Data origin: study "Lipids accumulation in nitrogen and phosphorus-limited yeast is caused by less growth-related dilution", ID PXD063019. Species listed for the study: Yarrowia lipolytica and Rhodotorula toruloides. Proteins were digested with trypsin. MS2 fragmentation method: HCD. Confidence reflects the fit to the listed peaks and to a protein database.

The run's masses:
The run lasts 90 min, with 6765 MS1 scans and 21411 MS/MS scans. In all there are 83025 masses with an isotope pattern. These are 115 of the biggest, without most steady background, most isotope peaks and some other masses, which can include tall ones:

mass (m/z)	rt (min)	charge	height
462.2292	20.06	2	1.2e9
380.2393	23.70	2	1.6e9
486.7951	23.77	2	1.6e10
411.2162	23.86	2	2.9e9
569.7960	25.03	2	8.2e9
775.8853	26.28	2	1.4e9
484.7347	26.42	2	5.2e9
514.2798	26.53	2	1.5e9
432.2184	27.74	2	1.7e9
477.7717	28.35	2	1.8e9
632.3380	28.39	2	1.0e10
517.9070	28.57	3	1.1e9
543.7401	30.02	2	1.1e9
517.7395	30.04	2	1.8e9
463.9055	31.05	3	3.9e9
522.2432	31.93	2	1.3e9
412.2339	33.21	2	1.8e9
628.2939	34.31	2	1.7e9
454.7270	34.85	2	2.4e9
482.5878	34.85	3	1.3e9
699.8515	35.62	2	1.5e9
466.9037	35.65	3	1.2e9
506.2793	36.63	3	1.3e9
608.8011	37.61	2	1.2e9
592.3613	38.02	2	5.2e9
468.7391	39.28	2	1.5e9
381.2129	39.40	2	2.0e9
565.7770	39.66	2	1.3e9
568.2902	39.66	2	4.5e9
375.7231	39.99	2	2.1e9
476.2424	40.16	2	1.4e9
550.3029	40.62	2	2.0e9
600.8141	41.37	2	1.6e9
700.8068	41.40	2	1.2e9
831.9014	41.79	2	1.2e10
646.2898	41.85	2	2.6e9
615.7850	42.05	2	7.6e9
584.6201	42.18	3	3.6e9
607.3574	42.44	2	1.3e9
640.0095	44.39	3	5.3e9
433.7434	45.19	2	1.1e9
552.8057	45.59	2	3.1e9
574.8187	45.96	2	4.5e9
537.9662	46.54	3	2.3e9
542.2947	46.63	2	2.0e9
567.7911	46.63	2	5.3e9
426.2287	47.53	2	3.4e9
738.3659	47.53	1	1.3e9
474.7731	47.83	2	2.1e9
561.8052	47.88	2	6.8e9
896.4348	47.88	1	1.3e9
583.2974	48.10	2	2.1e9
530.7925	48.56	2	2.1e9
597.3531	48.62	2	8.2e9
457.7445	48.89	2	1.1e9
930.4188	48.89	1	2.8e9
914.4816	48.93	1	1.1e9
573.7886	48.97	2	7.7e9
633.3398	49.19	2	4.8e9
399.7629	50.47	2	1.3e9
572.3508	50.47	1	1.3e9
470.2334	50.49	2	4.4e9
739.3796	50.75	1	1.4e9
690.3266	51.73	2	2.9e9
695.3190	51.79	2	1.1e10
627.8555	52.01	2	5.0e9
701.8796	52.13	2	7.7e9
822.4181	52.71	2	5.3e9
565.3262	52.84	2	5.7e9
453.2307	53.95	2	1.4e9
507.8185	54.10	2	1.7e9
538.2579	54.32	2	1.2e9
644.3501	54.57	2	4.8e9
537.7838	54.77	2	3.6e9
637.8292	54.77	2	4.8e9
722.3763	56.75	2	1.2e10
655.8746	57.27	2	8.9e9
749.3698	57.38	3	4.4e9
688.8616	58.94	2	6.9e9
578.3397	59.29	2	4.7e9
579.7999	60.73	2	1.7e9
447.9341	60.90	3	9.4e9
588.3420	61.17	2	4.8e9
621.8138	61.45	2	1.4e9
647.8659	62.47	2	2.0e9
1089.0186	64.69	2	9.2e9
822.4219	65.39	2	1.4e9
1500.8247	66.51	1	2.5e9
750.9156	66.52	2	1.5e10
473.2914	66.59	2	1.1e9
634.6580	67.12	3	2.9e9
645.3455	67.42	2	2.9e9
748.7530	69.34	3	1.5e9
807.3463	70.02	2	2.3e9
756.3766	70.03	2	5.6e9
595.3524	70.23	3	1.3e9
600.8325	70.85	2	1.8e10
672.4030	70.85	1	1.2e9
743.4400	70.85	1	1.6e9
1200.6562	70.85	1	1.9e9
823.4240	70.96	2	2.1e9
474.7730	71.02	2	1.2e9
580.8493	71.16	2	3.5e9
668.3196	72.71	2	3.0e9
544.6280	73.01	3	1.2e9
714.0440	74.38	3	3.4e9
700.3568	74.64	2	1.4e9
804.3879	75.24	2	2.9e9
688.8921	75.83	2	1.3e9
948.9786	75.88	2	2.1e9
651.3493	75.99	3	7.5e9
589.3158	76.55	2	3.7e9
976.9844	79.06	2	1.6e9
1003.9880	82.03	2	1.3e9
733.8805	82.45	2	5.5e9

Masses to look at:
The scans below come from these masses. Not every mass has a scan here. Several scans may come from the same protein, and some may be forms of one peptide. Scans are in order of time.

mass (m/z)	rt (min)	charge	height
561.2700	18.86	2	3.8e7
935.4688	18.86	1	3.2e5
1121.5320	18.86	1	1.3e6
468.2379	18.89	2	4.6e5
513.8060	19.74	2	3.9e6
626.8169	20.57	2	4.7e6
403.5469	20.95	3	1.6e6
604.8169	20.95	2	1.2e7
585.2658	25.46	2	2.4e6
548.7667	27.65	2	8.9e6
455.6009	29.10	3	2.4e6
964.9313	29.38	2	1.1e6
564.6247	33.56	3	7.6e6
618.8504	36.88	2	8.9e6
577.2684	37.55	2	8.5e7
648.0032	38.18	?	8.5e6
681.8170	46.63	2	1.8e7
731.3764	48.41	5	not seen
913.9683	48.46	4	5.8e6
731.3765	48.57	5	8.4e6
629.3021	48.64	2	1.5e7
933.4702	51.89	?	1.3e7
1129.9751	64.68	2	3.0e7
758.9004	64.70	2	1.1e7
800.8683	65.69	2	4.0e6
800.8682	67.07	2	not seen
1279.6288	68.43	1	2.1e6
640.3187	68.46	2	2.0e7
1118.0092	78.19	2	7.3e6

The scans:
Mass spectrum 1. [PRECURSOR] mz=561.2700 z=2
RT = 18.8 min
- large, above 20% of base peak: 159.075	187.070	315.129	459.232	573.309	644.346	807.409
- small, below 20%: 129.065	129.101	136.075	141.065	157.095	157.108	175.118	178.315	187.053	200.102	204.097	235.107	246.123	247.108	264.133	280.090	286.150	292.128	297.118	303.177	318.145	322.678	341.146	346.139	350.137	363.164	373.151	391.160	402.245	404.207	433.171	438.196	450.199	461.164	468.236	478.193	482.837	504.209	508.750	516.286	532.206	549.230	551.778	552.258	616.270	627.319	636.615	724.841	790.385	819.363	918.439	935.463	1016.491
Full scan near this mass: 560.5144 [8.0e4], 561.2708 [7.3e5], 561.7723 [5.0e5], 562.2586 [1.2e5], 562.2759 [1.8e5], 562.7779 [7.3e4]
Proposed peptide: DAQYAGNVQR (confidence 99%)
Matched peaks: 129.065 -> internal AG; 136.075 -> imm Y; 157.108 -> y1-H2O; 159.075 -> a2; 175.118 -> y1; 187.070 -> b2; 200.102 -> internal AQ; 235.107 -> internal YA; 264.133 -> internal QY-CO; 286.150 -> y2-NH3; 292.128 -> internal QY; 297.118 -> b3-H2O; 303.177 -> y2; 315.129 -> b3; 322.678 -> y6^2+; 363.164 -> internal AQY; 402.245 -> y3; 404.207 -> y7^2+; 450.199 -> a4; 461.164 -> b4-NH3; 468.236 -> y8^2+; 478.193 -> b4; 516.286 -> y4; 532.206 -> b5-NH3; 549.230 -> b5; 552.258 -> p-H2O^2+; 573.309 -> y5; 627.319 -> y6-NH3; 644.346 -> y6; 790.385 -> y7-NH3; 807.409 -> y7; 819.363 -> b8; 918.439 -> y8-NH3; 935.463 -> y8

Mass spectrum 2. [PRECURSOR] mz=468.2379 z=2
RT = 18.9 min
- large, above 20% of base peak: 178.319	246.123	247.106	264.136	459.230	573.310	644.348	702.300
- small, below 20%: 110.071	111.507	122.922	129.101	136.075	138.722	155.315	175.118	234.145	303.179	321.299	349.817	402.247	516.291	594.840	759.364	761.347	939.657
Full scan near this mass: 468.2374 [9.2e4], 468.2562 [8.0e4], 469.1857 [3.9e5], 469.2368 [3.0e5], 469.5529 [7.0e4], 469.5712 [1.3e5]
Against scan 1, this peptide measures about 186.06 Da lighter. The two peak together, so the shorter may have broken off the longer in the ion source. Shared peaks include scan 1's y1, y2, y3, y4, y5 and y6.
Proposed peptide: QYAGNVQR (confidence 99%)
Matched peaks: 136.075 -> imm Y; 175.118 -> y1; 264.136 -> a2; 303.179 -> y2; 402.247 -> y3; 459.230 -> p-H2O^2+; 516.291 -> y4; 573.310 -> y5; 644.348 -> y6; 761.347 -> b7

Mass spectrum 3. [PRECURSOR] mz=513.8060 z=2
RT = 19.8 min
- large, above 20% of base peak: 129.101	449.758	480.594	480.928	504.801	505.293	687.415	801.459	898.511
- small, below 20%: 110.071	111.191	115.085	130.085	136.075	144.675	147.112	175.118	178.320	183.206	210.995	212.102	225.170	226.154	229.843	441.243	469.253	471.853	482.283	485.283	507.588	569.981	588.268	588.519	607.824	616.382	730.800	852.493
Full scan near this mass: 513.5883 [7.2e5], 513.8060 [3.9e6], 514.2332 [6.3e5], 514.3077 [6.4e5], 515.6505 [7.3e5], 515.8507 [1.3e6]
Proposed peptide: KPNAQTVLR (confidence 85%)
Matched peaks: 175.118 -> y1; 212.102 -> internal PN; 226.154 -> b2; 441.243 -> y8-NH3^2+; 449.758 -> y8^2+; 504.801 -> p-H2O^2+; 505.293 -> p-NH3^2+; 616.382 -> y5; 687.415 -> y6; 801.459 -> y7; 852.493 -> b8; 898.511 -> y8

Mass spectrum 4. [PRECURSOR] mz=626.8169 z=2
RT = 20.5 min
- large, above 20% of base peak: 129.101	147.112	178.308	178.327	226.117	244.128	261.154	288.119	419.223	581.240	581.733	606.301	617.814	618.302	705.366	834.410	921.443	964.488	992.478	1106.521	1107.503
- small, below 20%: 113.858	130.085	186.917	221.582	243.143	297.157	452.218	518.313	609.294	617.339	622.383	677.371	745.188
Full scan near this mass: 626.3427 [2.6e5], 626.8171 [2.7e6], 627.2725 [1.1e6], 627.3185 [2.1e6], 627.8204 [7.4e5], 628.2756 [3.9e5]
Proposed peptide: RSFGSAVESANK (confidence 95%)
Matched peaks: 129.101 -> y1-H2O; 130.085 -> y1-NH3; 147.112 -> y1; 243.143 -> y2-H2O; 244.128 -> y2-NH3; 261.154 -> y2; 288.119 -> internal ESA; 419.223 -> y4; 452.218 -> b9-H2O^2+; 606.301 -> b6; 617.814 -> p-H2O^2+; 618.302 -> p-NH3^2+; 677.371 -> a7; 705.366 -> b7; 834.410 -> b8; 921.443 -> b9; 964.488 -> a10; 992.478 -> b10; 1106.521 -> b11

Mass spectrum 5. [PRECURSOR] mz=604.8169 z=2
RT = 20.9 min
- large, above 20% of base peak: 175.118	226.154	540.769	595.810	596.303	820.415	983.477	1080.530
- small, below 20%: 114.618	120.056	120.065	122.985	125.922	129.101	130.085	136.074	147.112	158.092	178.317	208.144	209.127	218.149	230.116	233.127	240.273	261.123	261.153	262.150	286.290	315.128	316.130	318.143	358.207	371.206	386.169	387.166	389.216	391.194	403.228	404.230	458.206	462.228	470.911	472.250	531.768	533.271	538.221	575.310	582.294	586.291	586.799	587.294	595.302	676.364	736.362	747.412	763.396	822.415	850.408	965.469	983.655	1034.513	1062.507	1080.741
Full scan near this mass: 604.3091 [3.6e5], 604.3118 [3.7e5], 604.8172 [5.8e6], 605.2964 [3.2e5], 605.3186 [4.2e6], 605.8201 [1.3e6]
Proposed peptide: KPYGSTLATDR (confidence 99%)
Matched peaks: 136.074 -> imm Y; 158.092 -> y1-NH3; 175.118 -> y1; 208.144 -> b2-H2O; 209.127 -> b2-NH3; 226.154 -> b2; 233.127 -> internal PY-CO; 261.123 -> internal PY; 318.143 -> internal PYG; 371.206 -> b3-H2O; 389.216 -> b3; 391.194 -> y3; 462.228 -> y4; 531.768 -> y10-H2O^2+; 533.271 -> b5; 540.769 -> y10^2+; 575.310 -> y5; 595.810 -> p-H2O^2+; 596.303 -> p-NH3^2+; 676.364 -> y6; 747.412 -> b7; 763.396 -> y7; 820.415 -> y8; 965.469 -> y9-H2O; 983.477 -> y9; 1034.513 -> b10; 1062.507 -> y10-H2O; 1080.530 -> y10

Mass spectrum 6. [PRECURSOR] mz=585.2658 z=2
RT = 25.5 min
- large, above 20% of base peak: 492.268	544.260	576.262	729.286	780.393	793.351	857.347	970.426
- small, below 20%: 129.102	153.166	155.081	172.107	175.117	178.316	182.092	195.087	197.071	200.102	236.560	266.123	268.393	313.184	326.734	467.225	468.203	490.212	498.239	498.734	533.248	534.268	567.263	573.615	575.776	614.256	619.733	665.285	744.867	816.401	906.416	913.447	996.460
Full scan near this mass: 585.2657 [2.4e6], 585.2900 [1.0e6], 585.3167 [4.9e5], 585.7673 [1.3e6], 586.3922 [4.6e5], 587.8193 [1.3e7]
Proposed peptide: QALQDM[Oxidation]YER (confidence 99%)
Matched peaks: 172.107 -> a2; 175.117 -> y1; 182.092 -> b2-H2O; 200.102 -> b2; 313.184 -> b3; 467.225 -> y3; 576.262 -> p-H2O^2+; 614.256 -> y4; 665.285 -> y5-CH4SO; 729.286 -> y5; 857.347 -> y6; 970.426 -> y7

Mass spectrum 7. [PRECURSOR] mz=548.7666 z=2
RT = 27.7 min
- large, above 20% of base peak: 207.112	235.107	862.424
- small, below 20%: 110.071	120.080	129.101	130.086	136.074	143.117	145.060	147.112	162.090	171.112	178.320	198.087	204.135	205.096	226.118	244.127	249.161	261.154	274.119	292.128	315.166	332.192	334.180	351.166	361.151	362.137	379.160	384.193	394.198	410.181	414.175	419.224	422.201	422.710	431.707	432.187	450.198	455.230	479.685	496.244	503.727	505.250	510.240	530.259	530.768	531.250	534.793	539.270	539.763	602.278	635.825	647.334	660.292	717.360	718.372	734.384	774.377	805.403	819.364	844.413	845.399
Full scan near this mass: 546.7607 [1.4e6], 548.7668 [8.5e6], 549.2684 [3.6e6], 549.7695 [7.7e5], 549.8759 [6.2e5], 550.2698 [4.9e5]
Compared with scan 4, the neutral mass is about 156.10 Da lighter. The peaks in common include scan 4's y1, y2 and y4. Shifted by that mass: that scan's b6 to 450.198 (b5 here).
Proposed peptide: SFGSAVESANK (confidence 99%)
Matched peaks: 120.080 -> imm F; 129.101 -> y1-H2O; 130.086 -> y1-NH3; 143.117 -> internal AV-CO; 145.060 -> internal GS; 147.112 -> y1; 171.112 -> internal AV; 205.096 -> internal FG; 207.112 -> a2; 235.107 -> b2; 244.127 -> y2-NH3; 261.154 -> y2; 274.119 -> b3-H2O; 292.128 -> b3; 315.166 -> y3-NH3; 332.192 -> y3; 351.166 -> a4; 361.151 -> b4-H2O; 379.160 -> b4; 394.198 -> y8-H2O^2+; 419.224 -> y4; 422.201 -> a5; 422.710 -> y9-H2O^2+; 432.187 -> b5-H2O; 450.198 -> b5; 496.244 -> y10-H2O^2+; 505.250 -> y10^2+; 530.259 -> y5-H2O; 531.250 -> b6-H2O; 539.763 -> p-H2O^2+; 647.334 -> y6; 660.292 -> b7-H2O; 718.372 -> y7; 805.403 -> y8; 844.413 -> y9-H2O; 845.399 -> y9-NH3; 862.424 -> y9

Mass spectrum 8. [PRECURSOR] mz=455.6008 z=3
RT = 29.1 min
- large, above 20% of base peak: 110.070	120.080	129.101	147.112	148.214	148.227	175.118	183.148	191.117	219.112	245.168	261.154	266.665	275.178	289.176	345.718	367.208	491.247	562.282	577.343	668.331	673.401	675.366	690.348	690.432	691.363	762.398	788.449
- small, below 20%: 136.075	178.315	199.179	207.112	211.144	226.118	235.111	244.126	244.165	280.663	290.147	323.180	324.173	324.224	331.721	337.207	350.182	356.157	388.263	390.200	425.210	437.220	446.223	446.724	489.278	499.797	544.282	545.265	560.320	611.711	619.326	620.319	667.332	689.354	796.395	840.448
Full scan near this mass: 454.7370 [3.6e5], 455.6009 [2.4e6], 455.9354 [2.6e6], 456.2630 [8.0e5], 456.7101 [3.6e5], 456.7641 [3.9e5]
Proposed peptide: KTHPLLIATENK (confidence 99%)
Matched peaks: 110.070 -> imm H; 129.101 -> y1-H2O; 147.112 -> y1; 244.126 -> y2-NH3; 261.154 -> y2; 280.663 -> b5-NH3^2+; 289.176 -> b5^2+; 337.207 -> b6-NH3^2+; 345.718 -> b6^2+; 350.182 -> b3-NH3; 367.208 -> b3; 390.200 -> y3; 491.247 -> y4; 499.797 -> y9^2+; 560.320 -> b5-NH3; 562.282 -> y5; 577.343 -> b5; 673.401 -> b6-NH3; 675.366 -> y6; 690.432 -> b6; 788.449 -> y7

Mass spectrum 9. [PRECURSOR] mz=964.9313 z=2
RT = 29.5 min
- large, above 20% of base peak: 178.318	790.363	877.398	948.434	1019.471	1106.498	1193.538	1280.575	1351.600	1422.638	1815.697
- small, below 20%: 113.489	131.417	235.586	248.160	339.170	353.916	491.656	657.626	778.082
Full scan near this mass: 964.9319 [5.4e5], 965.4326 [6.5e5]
Proposed peptide: SNFSAAASSSAASGSGPTESR (confidence 90%)
Matched peaks: 790.363 -> y8; 877.398 -> y9; 948.434 -> y10; 1019.471 -> y11; 1106.498 -> y12; 1193.538 -> y13; 1280.575 -> y14; 1351.600 -> y15; 1422.638 -> y16

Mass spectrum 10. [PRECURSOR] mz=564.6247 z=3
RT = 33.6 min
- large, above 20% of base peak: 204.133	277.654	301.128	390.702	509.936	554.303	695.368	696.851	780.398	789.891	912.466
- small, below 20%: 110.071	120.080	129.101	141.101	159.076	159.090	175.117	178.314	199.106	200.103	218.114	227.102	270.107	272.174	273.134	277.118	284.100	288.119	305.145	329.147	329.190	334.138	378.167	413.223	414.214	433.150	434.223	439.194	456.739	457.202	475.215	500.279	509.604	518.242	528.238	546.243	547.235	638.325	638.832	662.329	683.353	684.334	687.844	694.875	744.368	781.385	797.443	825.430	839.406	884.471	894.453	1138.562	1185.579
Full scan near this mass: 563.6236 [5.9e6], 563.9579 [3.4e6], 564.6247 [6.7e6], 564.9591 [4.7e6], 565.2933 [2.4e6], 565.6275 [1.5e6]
Proposed peptide: LWNRPSASPEPQGPR (confidence 99%)
Matched peaks: 159.076 -> internal SA; 159.090 -> imm W; 175.117 -> y1; 199.106 -> internal PE-CO; 227.102 -> internal PE; 272.174 -> y2; 273.134 -> internal WN-CO; 277.654 -> y5^2+; 301.128 -> internal WN; 329.190 -> y3; 390.702 -> y7^2+; 413.223 -> b7^2+; 414.214 -> b3; 434.223 -> y8^2+; 456.739 -> b8^2+; 554.303 -> y5; 683.353 -> y6; 687.844 -> y13-H2O^2+; 696.851 -> y13^2+; 780.398 -> y7; 781.385 -> y14-NH3^2+; 789.891 -> y14^2+; 797.443 -> a7; 825.430 -> b7; 884.471 -> a8; 894.453 -> b8-H2O; 912.466 -> b8; 1138.562 -> b10

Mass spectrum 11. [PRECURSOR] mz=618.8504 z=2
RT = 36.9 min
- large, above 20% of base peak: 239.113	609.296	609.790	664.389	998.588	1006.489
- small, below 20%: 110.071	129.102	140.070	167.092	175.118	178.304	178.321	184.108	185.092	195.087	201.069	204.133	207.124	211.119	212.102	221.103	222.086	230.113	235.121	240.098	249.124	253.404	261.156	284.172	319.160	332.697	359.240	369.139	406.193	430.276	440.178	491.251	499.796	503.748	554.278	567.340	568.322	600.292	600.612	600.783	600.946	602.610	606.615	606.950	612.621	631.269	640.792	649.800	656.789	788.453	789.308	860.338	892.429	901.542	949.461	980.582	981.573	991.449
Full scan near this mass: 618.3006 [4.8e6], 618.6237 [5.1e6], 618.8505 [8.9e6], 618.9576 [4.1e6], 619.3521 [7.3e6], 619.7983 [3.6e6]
Against scan 8, the neutral mass is about 128.09 Da lighter. Shared peaks include that scan's y2, y4, y7 and y9^2+. Shifted by that mass: scan 8's b3 to 239.113 (b2 here).
Proposed peptide: THPLLIATENK (confidence 99%)
Matched peaks: 110.071 -> imm H; 129.102 -> y1-H2O; 211.119 -> a2; 221.103 -> b2-H2O; 239.113 -> b2; 261.156 -> y2; 491.251 -> y4; 499.796 -> y9^2+; 568.322 -> y10^2+; 788.453 -> y7; 901.542 -> y8; 980.582 -> y9-H2O; 981.573 -> y9-NH3; 998.588 -> y9

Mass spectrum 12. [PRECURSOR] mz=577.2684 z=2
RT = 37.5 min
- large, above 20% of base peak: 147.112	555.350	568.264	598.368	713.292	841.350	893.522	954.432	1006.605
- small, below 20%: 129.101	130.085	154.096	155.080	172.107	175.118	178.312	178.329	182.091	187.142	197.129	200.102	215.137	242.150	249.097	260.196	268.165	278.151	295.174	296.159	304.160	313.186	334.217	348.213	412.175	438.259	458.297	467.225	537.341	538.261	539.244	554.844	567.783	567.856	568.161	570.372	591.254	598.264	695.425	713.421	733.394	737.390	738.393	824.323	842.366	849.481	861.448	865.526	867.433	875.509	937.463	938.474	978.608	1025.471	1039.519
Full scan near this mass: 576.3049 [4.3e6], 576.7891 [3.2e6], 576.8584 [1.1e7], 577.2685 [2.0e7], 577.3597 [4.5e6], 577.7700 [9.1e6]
Compared with scan 6, this peptide measures about 15.99 Da lighter. Shared peaks include that scan's b2, b3, y1 and y3. Moved by the same mass: scan 6's y4 to 598.264, y5 to 713.292, y6 to 841.350, y7 to 954.432.
Proposed peptide: QALQDMYER (confidence 99%)
Matched peaks: 172.107 -> a2; 175.118 -> y1; 182.091 -> b2-H2O; 200.102 -> b2; 242.150 -> internal LQ; 295.174 -> b3-H2O; 296.159 -> b3-NH3; 304.160 -> y2; 313.186 -> b3; 412.175 -> y6-H2O^2+; 467.225 -> y3; 538.261 -> b5-H2O; 539.244 -> b5-NH3; 568.264 -> p-H2O^2+; 598.264 -> y4; 713.292 -> y5; 824.323 -> y6-NH3; 841.350 -> y6; 954.432 -> y7; 1025.471 -> y8

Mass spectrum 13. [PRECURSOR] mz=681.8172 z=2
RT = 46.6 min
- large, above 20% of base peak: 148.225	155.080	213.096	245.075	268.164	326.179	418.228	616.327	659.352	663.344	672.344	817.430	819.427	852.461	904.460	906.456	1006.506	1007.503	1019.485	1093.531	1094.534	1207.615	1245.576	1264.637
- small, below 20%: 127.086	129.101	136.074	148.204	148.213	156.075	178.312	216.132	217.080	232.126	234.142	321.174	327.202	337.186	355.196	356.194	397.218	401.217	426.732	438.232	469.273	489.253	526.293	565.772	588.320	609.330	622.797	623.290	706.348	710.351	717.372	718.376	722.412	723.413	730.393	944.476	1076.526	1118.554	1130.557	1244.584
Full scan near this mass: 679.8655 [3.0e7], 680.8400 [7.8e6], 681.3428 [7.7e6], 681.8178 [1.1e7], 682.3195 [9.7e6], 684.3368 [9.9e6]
Proposed peptide: DEVDSSAAVQWR (confidence 99%)
Matched peaks: 217.080 -> a2; 245.075 -> b2; 489.253 -> y3; 588.320 -> y4; 659.352 -> y5; 730.393 -> y6; 817.430 -> y7; 904.460 -> y8; 1019.485 -> y9; 1118.554 -> y10

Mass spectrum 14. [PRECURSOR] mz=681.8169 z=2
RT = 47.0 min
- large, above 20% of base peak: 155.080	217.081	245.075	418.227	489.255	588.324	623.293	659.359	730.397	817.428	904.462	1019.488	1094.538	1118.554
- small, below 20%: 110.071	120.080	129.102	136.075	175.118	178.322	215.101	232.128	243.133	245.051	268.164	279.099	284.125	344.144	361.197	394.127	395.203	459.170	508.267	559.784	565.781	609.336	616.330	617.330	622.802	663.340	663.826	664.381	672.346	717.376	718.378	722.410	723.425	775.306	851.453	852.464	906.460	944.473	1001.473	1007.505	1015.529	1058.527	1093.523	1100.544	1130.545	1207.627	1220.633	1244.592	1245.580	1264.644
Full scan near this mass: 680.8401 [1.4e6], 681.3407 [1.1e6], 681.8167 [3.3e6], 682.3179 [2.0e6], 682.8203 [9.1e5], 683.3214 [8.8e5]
The same precursor as scan 13 and at about the same time. Recurring here: scan 13's y3, y4, y5, y6, y7, y8, y9 and y10.
Proposed peptide: DEVDSSAAVQWR (confidence 99%)
Matched peaks: 175.118 -> y1; 215.101 -> internal VD; 217.081 -> a2; 245.075 -> b2; 344.144 -> b3; 361.197 -> y2; 459.170 -> b4; 489.255 -> y3; 559.784 -> y10^2+; 588.324 -> y4; 659.359 -> y5; 730.397 -> y6; 775.306 -> b8; 817.428 -> y7; 904.462 -> y8; 1001.473 -> y9-H2O; 1019.488 -> y9; 1100.544 -> y10-H2O; 1118.554 -> y10

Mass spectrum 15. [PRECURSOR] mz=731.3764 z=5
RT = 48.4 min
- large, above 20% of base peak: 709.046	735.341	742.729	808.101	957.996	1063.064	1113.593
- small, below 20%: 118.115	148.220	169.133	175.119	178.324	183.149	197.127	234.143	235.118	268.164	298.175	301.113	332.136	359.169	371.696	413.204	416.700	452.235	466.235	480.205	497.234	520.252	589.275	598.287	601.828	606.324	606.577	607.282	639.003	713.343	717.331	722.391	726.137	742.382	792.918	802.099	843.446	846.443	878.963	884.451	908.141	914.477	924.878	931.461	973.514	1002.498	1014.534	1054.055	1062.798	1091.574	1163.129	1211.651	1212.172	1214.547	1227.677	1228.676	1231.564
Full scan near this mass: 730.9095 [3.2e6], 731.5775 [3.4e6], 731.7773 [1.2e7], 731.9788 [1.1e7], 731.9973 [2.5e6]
Proposed peptide: HPDAVSQPVANDPVTPLSAATPRPQQVHPSAPSQR (confidence 99%)
Matched peaks: 169.133 -> internal PV-CO; 175.119 -> y1; 197.127 -> internal PV; 235.118 -> b2; 268.164 -> internal PVA; 298.175 -> internal PVT; 301.113 -> internal AND; 332.136 -> b3-H2O; 359.169 -> b7-H2O^2+; 371.696 -> y7^2+; 413.204 -> internal DPVT; 416.700 -> b8^2+; 466.235 -> b9^2+; 497.234 -> internal PVAND; 520.252 -> b5; 589.275 -> b6-H2O; 607.282 -> b6; 639.003 -> y18^3+; 709.046 -> y20^3+; 717.331 -> b7-H2O; 735.341 -> b7; 742.382 -> y7; 742.729 -> y21^3+; 792.918 -> y14^2+; 808.101 -> y23^3+; 843.446 -> y15^2+; 846.443 -> y24^3+; 878.963 -> y16^2+; 884.451 -> y25^3+; 908.141 -> y26^3+; 914.477 -> y17^2+; 931.461 -> b9; 957.996 -> y18^2+; 973.514 -> y28^3+; 1002.498 -> b10; 1014.534 -> y19^2+; 1054.055 -> y20-H2O^2+; 1063.064 -> y20^2+; 1113.593 -> y21^2+; 1163.129 -> y22^2+; 1211.651 -> y23^2+; 1214.547 -> b12-NH3; 1231.564 -> b12

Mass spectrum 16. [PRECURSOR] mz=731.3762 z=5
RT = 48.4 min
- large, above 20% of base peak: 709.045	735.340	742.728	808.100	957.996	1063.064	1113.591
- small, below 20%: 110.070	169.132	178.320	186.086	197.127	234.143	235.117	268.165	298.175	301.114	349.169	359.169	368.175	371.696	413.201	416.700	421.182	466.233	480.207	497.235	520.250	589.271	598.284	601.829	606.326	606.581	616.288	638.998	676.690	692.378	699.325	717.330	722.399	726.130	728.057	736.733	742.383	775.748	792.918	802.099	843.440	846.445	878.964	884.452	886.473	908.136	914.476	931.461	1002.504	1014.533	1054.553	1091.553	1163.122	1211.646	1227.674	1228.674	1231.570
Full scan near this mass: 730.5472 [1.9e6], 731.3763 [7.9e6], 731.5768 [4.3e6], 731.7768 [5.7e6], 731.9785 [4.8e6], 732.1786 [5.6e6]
Same precursor as scan 15 and at about the same time. The peaks in common include scan 15's y21^2+, y21^3+, y22^2+, y23^2+, y23^3+, y24^3+, y25^3+ and y26^3+.
Proposed peptide: HPDAVSQPVANDPVTPLSAATPRPQQVHPSAPSQR (confidence 99%)
Matched peaks: 110.070 -> imm H; 169.132 -> internal PV-CO; 186.086 -> internal AN; 197.127 -> internal PV; 235.117 -> b2; 268.165 -> internal PVA; 298.175 -> internal PVT; 301.114 -> internal AND; 359.169 -> b7-H2O^2+; 368.175 -> b7^2+; 371.696 -> y7^2+; 413.201 -> internal DPVT; 416.700 -> b8^2+; 421.182 -> b4; 466.233 -> b9^2+; 497.235 -> internal PVAND; 520.250 -> b5; 589.271 -> b6-H2O; 598.284 -> internal PDAVSQ; 616.288 -> b12^2+; 638.998 -> y18^3+; 676.690 -> y19^3+; 709.045 -> y20^3+; 717.330 -> b7-H2O; 735.340 -> b7; 742.383 -> y7; 742.728 -> y21^3+; 775.748 -> y22^3+; 792.918 -> y14^2+; 808.100 -> y23^3+; 843.440 -> y15^2+; 846.445 -> y24^3+; 878.964 -> y16^2+; 884.452 -> y25^3+; 908.136 -> y26^3+; 914.476 -> y17^2+; 931.461 -> b9; 957.996 -> y18^2+; 1002.504 -> b10; 1014.533 -> y19^2+; 1054.553 -> y20-NH3^2+; 1063.064 -> y20^2+; 1113.591 -> y21^2+; 1163.122 -> y22^2+; 1211.646 -> y23^2+; 1231.570 -> b12

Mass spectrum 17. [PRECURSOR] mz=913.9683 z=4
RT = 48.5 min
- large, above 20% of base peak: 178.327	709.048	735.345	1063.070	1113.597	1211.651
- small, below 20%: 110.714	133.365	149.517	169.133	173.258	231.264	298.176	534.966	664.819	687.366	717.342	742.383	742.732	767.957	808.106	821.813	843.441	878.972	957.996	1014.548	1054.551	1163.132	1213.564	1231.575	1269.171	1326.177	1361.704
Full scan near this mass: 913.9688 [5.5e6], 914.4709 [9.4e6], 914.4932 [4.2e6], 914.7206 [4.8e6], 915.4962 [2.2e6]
The same neutral mass as scan 16, in a different charge state and at about the same time. Shared peaks include that scan's y19^2+, y20^2+, y20^3+, y21^2+, y21^3+, y22^2+, y23^2+ and y23^3+.
Proposed peptide: HPDAVSQPVANDPVTPLSAATPRPQQVHPSAPSQR (confidence 90%)
Matched peaks: 298.176 -> internal PVT; 664.819 -> b13^2+; 709.048 -> y20^3+; 717.342 -> b7-H2O; 735.345 -> b7; 742.383 -> y7; 742.732 -> y21^3+; 808.106 -> y23^3+; 843.441 -> y15^2+; 878.972 -> y16^2+; 957.996 -> y18^2+; 1014.548 -> y19^2+; 1054.551 -> y20-NH3^2+; 1063.070 -> y20^2+; 1113.597 -> y21^2+; 1163.132 -> y22^2+; 1211.651 -> y23^2+; 1213.564 -> b12-H2O; 1231.575 -> b12; 1269.171 -> y24^2+; 1326.177 -> y25^2+; 1361.704 -> y26^2+

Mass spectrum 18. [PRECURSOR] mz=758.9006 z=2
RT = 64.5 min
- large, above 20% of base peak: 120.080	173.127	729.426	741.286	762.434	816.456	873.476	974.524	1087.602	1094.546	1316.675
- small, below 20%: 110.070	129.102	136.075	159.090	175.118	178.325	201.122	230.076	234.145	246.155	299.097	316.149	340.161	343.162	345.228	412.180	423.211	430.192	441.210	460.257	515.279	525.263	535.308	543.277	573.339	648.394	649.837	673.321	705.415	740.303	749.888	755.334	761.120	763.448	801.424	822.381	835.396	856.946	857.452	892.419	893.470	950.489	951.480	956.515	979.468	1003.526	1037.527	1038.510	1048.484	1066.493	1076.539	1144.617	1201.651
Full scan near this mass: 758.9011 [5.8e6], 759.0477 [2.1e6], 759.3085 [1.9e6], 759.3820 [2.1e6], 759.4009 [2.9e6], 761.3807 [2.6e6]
Proposed peptide: SIDGGLTGSGVLDVAR (confidence 99%)
Matched peaks: 173.127 -> a2; 175.118 -> y1; 201.122 -> b2; 230.076 -> internal DGG; 246.155 -> y2; 316.149 -> b3; 343.162 -> internal IDGG; 345.228 -> y3; 412.180 -> b5-H2O; 430.192 -> b5; 460.257 -> y4; 515.279 -> a6; 525.263 -> b6-H2O; 535.308 -> y11-H2O^2+; 543.277 -> b6; 573.339 -> y5; 649.837 -> y14-H2O^2+; 729.426 -> y7; 749.888 -> p-H2O^2+; 816.456 -> y8; 873.476 -> y9; 956.515 -> y10-H2O; 974.524 -> y10; 1087.602 -> y11; 1144.617 -> y12; 1201.651 -> y13; 1316.675 -> y14

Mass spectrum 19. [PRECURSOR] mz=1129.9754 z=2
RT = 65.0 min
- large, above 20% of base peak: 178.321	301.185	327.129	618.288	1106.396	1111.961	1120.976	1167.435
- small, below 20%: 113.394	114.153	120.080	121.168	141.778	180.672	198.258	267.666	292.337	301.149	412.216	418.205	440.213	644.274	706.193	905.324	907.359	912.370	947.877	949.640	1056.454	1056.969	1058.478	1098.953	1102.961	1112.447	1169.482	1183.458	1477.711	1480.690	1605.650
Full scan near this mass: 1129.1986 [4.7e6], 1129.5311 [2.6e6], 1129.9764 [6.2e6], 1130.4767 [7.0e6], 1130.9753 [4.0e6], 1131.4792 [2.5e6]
Proposed peptide: no confident match

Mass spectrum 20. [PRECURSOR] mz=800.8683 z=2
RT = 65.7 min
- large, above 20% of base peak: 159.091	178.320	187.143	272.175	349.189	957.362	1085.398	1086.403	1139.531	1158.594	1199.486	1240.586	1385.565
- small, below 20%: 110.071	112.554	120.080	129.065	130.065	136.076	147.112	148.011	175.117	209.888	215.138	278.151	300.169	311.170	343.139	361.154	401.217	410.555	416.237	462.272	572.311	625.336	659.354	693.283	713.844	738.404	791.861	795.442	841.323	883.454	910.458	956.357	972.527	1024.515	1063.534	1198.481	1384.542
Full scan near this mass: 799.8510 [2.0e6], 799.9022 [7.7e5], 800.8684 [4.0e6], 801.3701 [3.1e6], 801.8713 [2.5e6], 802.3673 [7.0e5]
Proposed peptide: SSWTDNDGIYIAMK (confidence 99%)
Matched peaks: 136.076 -> imm Y; 147.112 -> y1; 159.091 -> imm W; 278.151 -> y2; 343.139 -> b3-H2O; 349.189 -> y3; 361.154 -> b3; 462.272 -> y4; 625.336 -> y5; 713.844 -> y12^2+; 791.861 -> p-H2O^2+; 795.442 -> y7; 910.458 -> y8; 1024.515 -> y9; 1139.531 -> y10; 1240.586 -> y11

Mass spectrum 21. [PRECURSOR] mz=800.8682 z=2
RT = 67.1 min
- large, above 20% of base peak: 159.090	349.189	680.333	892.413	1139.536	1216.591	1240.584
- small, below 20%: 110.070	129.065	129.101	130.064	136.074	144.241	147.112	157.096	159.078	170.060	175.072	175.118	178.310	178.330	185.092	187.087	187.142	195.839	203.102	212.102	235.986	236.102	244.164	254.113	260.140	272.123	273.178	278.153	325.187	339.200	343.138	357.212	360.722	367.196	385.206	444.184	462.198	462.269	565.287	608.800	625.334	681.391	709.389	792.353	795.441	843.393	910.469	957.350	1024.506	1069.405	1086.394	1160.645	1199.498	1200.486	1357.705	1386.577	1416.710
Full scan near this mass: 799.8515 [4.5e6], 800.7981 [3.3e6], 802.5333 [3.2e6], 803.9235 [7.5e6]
Same precursor as scan 20. Recurring here: scan 20's y3, y4, y5, y7, y8, y9, y10 and y11.
Proposed peptide: SSWTDNDGIYIAMK (confidence 99%)
Matched peaks: 129.101 -> y1-H2O; 136.074 -> imm Y; 147.112 -> y1; 159.090 -> imm W; 175.072 -> b2; 260.140 -> y2-H2O; 278.153 -> y2; 343.138 -> b3-H2O; 349.189 -> y3; 444.184 -> b4-H2O; 462.198 -> b4; 462.269 -> y4; 625.334 -> y5; 792.353 -> p-NH3^2+; 795.441 -> y7; 910.469 -> y8; 1024.506 -> y9; 1139.536 -> y10; 1240.584 -> y11

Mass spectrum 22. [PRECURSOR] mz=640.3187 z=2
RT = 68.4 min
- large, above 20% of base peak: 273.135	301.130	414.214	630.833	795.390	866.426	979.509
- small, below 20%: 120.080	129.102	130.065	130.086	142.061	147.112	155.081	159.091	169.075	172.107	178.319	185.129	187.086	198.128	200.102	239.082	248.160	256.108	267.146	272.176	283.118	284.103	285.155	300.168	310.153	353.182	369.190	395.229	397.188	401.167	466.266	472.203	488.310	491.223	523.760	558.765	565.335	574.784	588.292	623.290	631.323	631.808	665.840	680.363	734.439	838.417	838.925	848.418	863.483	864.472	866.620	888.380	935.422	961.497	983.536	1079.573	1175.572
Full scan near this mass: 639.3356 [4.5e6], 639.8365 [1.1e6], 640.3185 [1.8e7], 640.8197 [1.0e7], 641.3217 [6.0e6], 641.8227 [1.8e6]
Proposed peptide: NWLADDVAFTK (confidence 99%)
Matched peaks: 120.080 -> imm F; 129.102 -> y1-H2O; 130.086 -> y1-NH3; 147.112 -> y1; 159.091 -> imm W; 185.129 -> internal LA; 248.160 -> y2; 272.176 -> internal WL-CO; 273.135 -> a2; 283.118 -> b2-H2O; 284.103 -> b2-NH3; 300.168 -> internal WL; 301.130 -> b2; 395.229 -> y3; 397.188 -> b3-NH3; 401.167 -> internal ADDV; 414.214 -> b3; 466.266 -> y4; 565.335 -> y5; 574.784 -> y10-NH3^2+; 631.808 -> p-NH3^2+; 680.363 -> y6; 795.390 -> y7; 848.418 -> y8-H2O; 866.426 -> y8; 961.497 -> y9-H2O; 979.509 -> y9

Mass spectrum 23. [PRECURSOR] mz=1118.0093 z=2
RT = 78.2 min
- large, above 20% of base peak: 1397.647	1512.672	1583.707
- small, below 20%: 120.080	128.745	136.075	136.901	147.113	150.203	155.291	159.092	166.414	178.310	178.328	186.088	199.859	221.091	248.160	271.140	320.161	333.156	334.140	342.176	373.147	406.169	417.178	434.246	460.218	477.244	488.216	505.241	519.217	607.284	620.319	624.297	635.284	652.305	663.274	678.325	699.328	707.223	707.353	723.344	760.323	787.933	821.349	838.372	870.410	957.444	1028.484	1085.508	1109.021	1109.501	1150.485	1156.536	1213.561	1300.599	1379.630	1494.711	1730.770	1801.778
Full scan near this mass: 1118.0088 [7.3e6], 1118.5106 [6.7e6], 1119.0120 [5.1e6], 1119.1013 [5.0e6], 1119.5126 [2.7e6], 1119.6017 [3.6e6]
Proposed peptide: YGVNAFADPSGAGASYSWWTK (confidence 99%)
Matched peaks: 120.080 -> imm F; 136.075 -> imm Y; 147.113 -> y1; 159.092 -> imm W; 186.088 -> internal NA; 221.091 -> b2; 248.160 -> y2; 271.140 -> internal GVN; 320.161 -> b3; 333.156 -> internal NAF; 334.140 -> internal FAD; 342.176 -> internal GVNA; 417.178 -> b4-NH3; 477.244 -> a5; 488.216 -> b5-NH3; 505.241 -> b5; 607.284 -> y11^2+; 620.319 -> y4; 635.284 -> b6-NH3; 652.305 -> b6; 699.328 -> y13^2+; 707.353 -> y5; 723.344 -> b7; 821.349 -> b8-NH3; 838.372 -> b8; 870.410 -> y6; 957.444 -> y7; 1028.484 -> y8; 1085.508 -> y9; 1109.501 -> p-NH3^2+; 1156.536 -> y10; 1213.561 -> y11; 1300.599 -> y12; 1379.630 -> y13-H2O; 1397.647 -> y13; 1512.672 -> y14; 1583.707 -> y15; 1730.770 -> y16; 1801.778 -> b18

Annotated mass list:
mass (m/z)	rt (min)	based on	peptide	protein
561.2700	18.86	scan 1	DAQYAGNVQR	Major facilitator superfamily domain-containing protein (A0A2S9ZXL2)
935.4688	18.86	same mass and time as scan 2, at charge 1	QYAGNVQR	Major facilitator superfamily domain-containing protein (A0A2S9ZXL2)
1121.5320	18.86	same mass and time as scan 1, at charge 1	DAQYAGNVQR	Major facilitator superfamily domain-containing protein (A0A2S9ZXL2)
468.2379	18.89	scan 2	QYAGNVQR	Major facilitator superfamily domain-containing protein (A0A2S9ZXL2)
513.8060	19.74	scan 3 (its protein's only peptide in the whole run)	KPNAQTVLR	DNA polymerase eta (A0A061ARN0) (rests on one peptide)
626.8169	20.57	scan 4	RSFGSAVESANK	Proteophosphoglycan ppg4 (A0A2T0AF23)
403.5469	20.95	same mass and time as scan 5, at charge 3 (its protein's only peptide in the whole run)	KPYGSTLATDR	Alpha/gamma-adaptin-binding protein p34 (A0A2T0A0L0) (rests on one peptide)
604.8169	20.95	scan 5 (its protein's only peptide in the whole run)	KPYGSTLATDR	Alpha/gamma-adaptin-binding protein p34 (A0A2T0A0L0) (rests on one peptide)
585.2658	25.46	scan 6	QALQDM[Oxidation]YER	Nucleolar protein 9 (A0A0K3CAQ7)
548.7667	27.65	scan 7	SFGSAVESANK	Proteophosphoglycan ppg4 (A0A2T0AF23)
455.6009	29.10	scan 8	KTHPLLIATENK	Heparinase II/III-like C-terminal domain-containing protein (A0A2T0ABP9)
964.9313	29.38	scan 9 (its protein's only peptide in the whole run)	SNFSAAASSSAASGSGPTESR	FGENESH: predicted gene_10.163 protein (A0A0K3CLZ5) (rests on one peptide)
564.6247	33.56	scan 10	LWNRPSASPEPQGPR	Proteophosphoglycan ppg4 (A0A2T0AF23)
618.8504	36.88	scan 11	THPLLIATENK	Heparinase II/III-like C-terminal domain-containing protein (A0A2T0ABP9)
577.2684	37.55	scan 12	QALQDMYER	Nucleolar protein 9 (A0A0K3CAQ7)
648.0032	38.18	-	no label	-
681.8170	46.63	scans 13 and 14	DEVDSSAAVQWR	Heparinase II/III-like C-terminal domain-containing protein (A0A2T0ABP9)
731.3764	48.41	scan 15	HPDAVSQPVANDPVTPLSAATPRPQQVHPSAPSQR	Proteophosphoglycan ppg4 (A0A2T0AF23)
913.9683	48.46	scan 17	HPDAVSQPVANDPVTPLSAATPRPQQVHPSAPSQR	Proteophosphoglycan ppg4 (A0A2T0AF23)
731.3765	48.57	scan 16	HPDAVSQPVANDPVTPLSAATPRPQQVHPSAPSQR	Proteophosphoglycan ppg4 (A0A2T0AF23)
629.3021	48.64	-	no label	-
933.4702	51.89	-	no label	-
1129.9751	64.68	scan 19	no label	-
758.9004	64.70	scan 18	SIDGGLTGSGVLDVAR	Heparinase II/III-like C-terminal domain-containing protein (A0A2T0ABP9)
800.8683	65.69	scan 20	SSWTDNDGIYIAMK	Heparinase II/III-like C-terminal domain-containing protein (A0A2T0ABP9)
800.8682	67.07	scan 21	SSWTDNDGIYIAMK	Heparinase II/III-like C-terminal domain-containing protein (A0A2T0ABP9)
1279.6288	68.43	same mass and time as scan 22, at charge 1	NWLADDVAFTK	Nucleolar protein 9 (A0A0K3CAQ7)
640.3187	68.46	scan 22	NWLADDVAFTK	Nucleolar protein 9 (A0A0K3CAQ7)
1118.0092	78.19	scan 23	YGVNAFADPSGAGASYSWWTK	Heparinase II/III-like C-terminal domain-containing protein (A0A2T0ABP9)

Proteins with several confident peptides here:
- Scans 1 and 2: 2 peptides of Major facilitator superfamily domain-containing protein (AAT19DRAFT_11249, A0A2S9ZXL2). These scans cover residues 11-20 of its 621 residues.
- Scans 4, 7, 10, 15, 16 and 17: 4 peptides of Proteophosphoglycan ppg4 (AAT19DRAFT_12011, A0A2T0AF23). These scans cover residues 782-793, 802-816 and 1097-1131 of its 2069 residues.
- Scans 6, 12 and 22: 2 peptides of Nucleolar protein 9 (FGENESH: predicted gene_3.44, A0A0K3CAQ7). These scans cover residues 283-293 and 324-332 of its 807 residues.
- Scans 8, 11, 13, 14, 18, 20, 21 and 23: 6 peptides of Heparinase II/III-like C-terminal domain-containing protein (AAT19DRAFT_14453, A0A2T0ABP9). These scans cover residues 167-178, 215-230, 326-346, 534-547 and 682-693 of its 810 residues.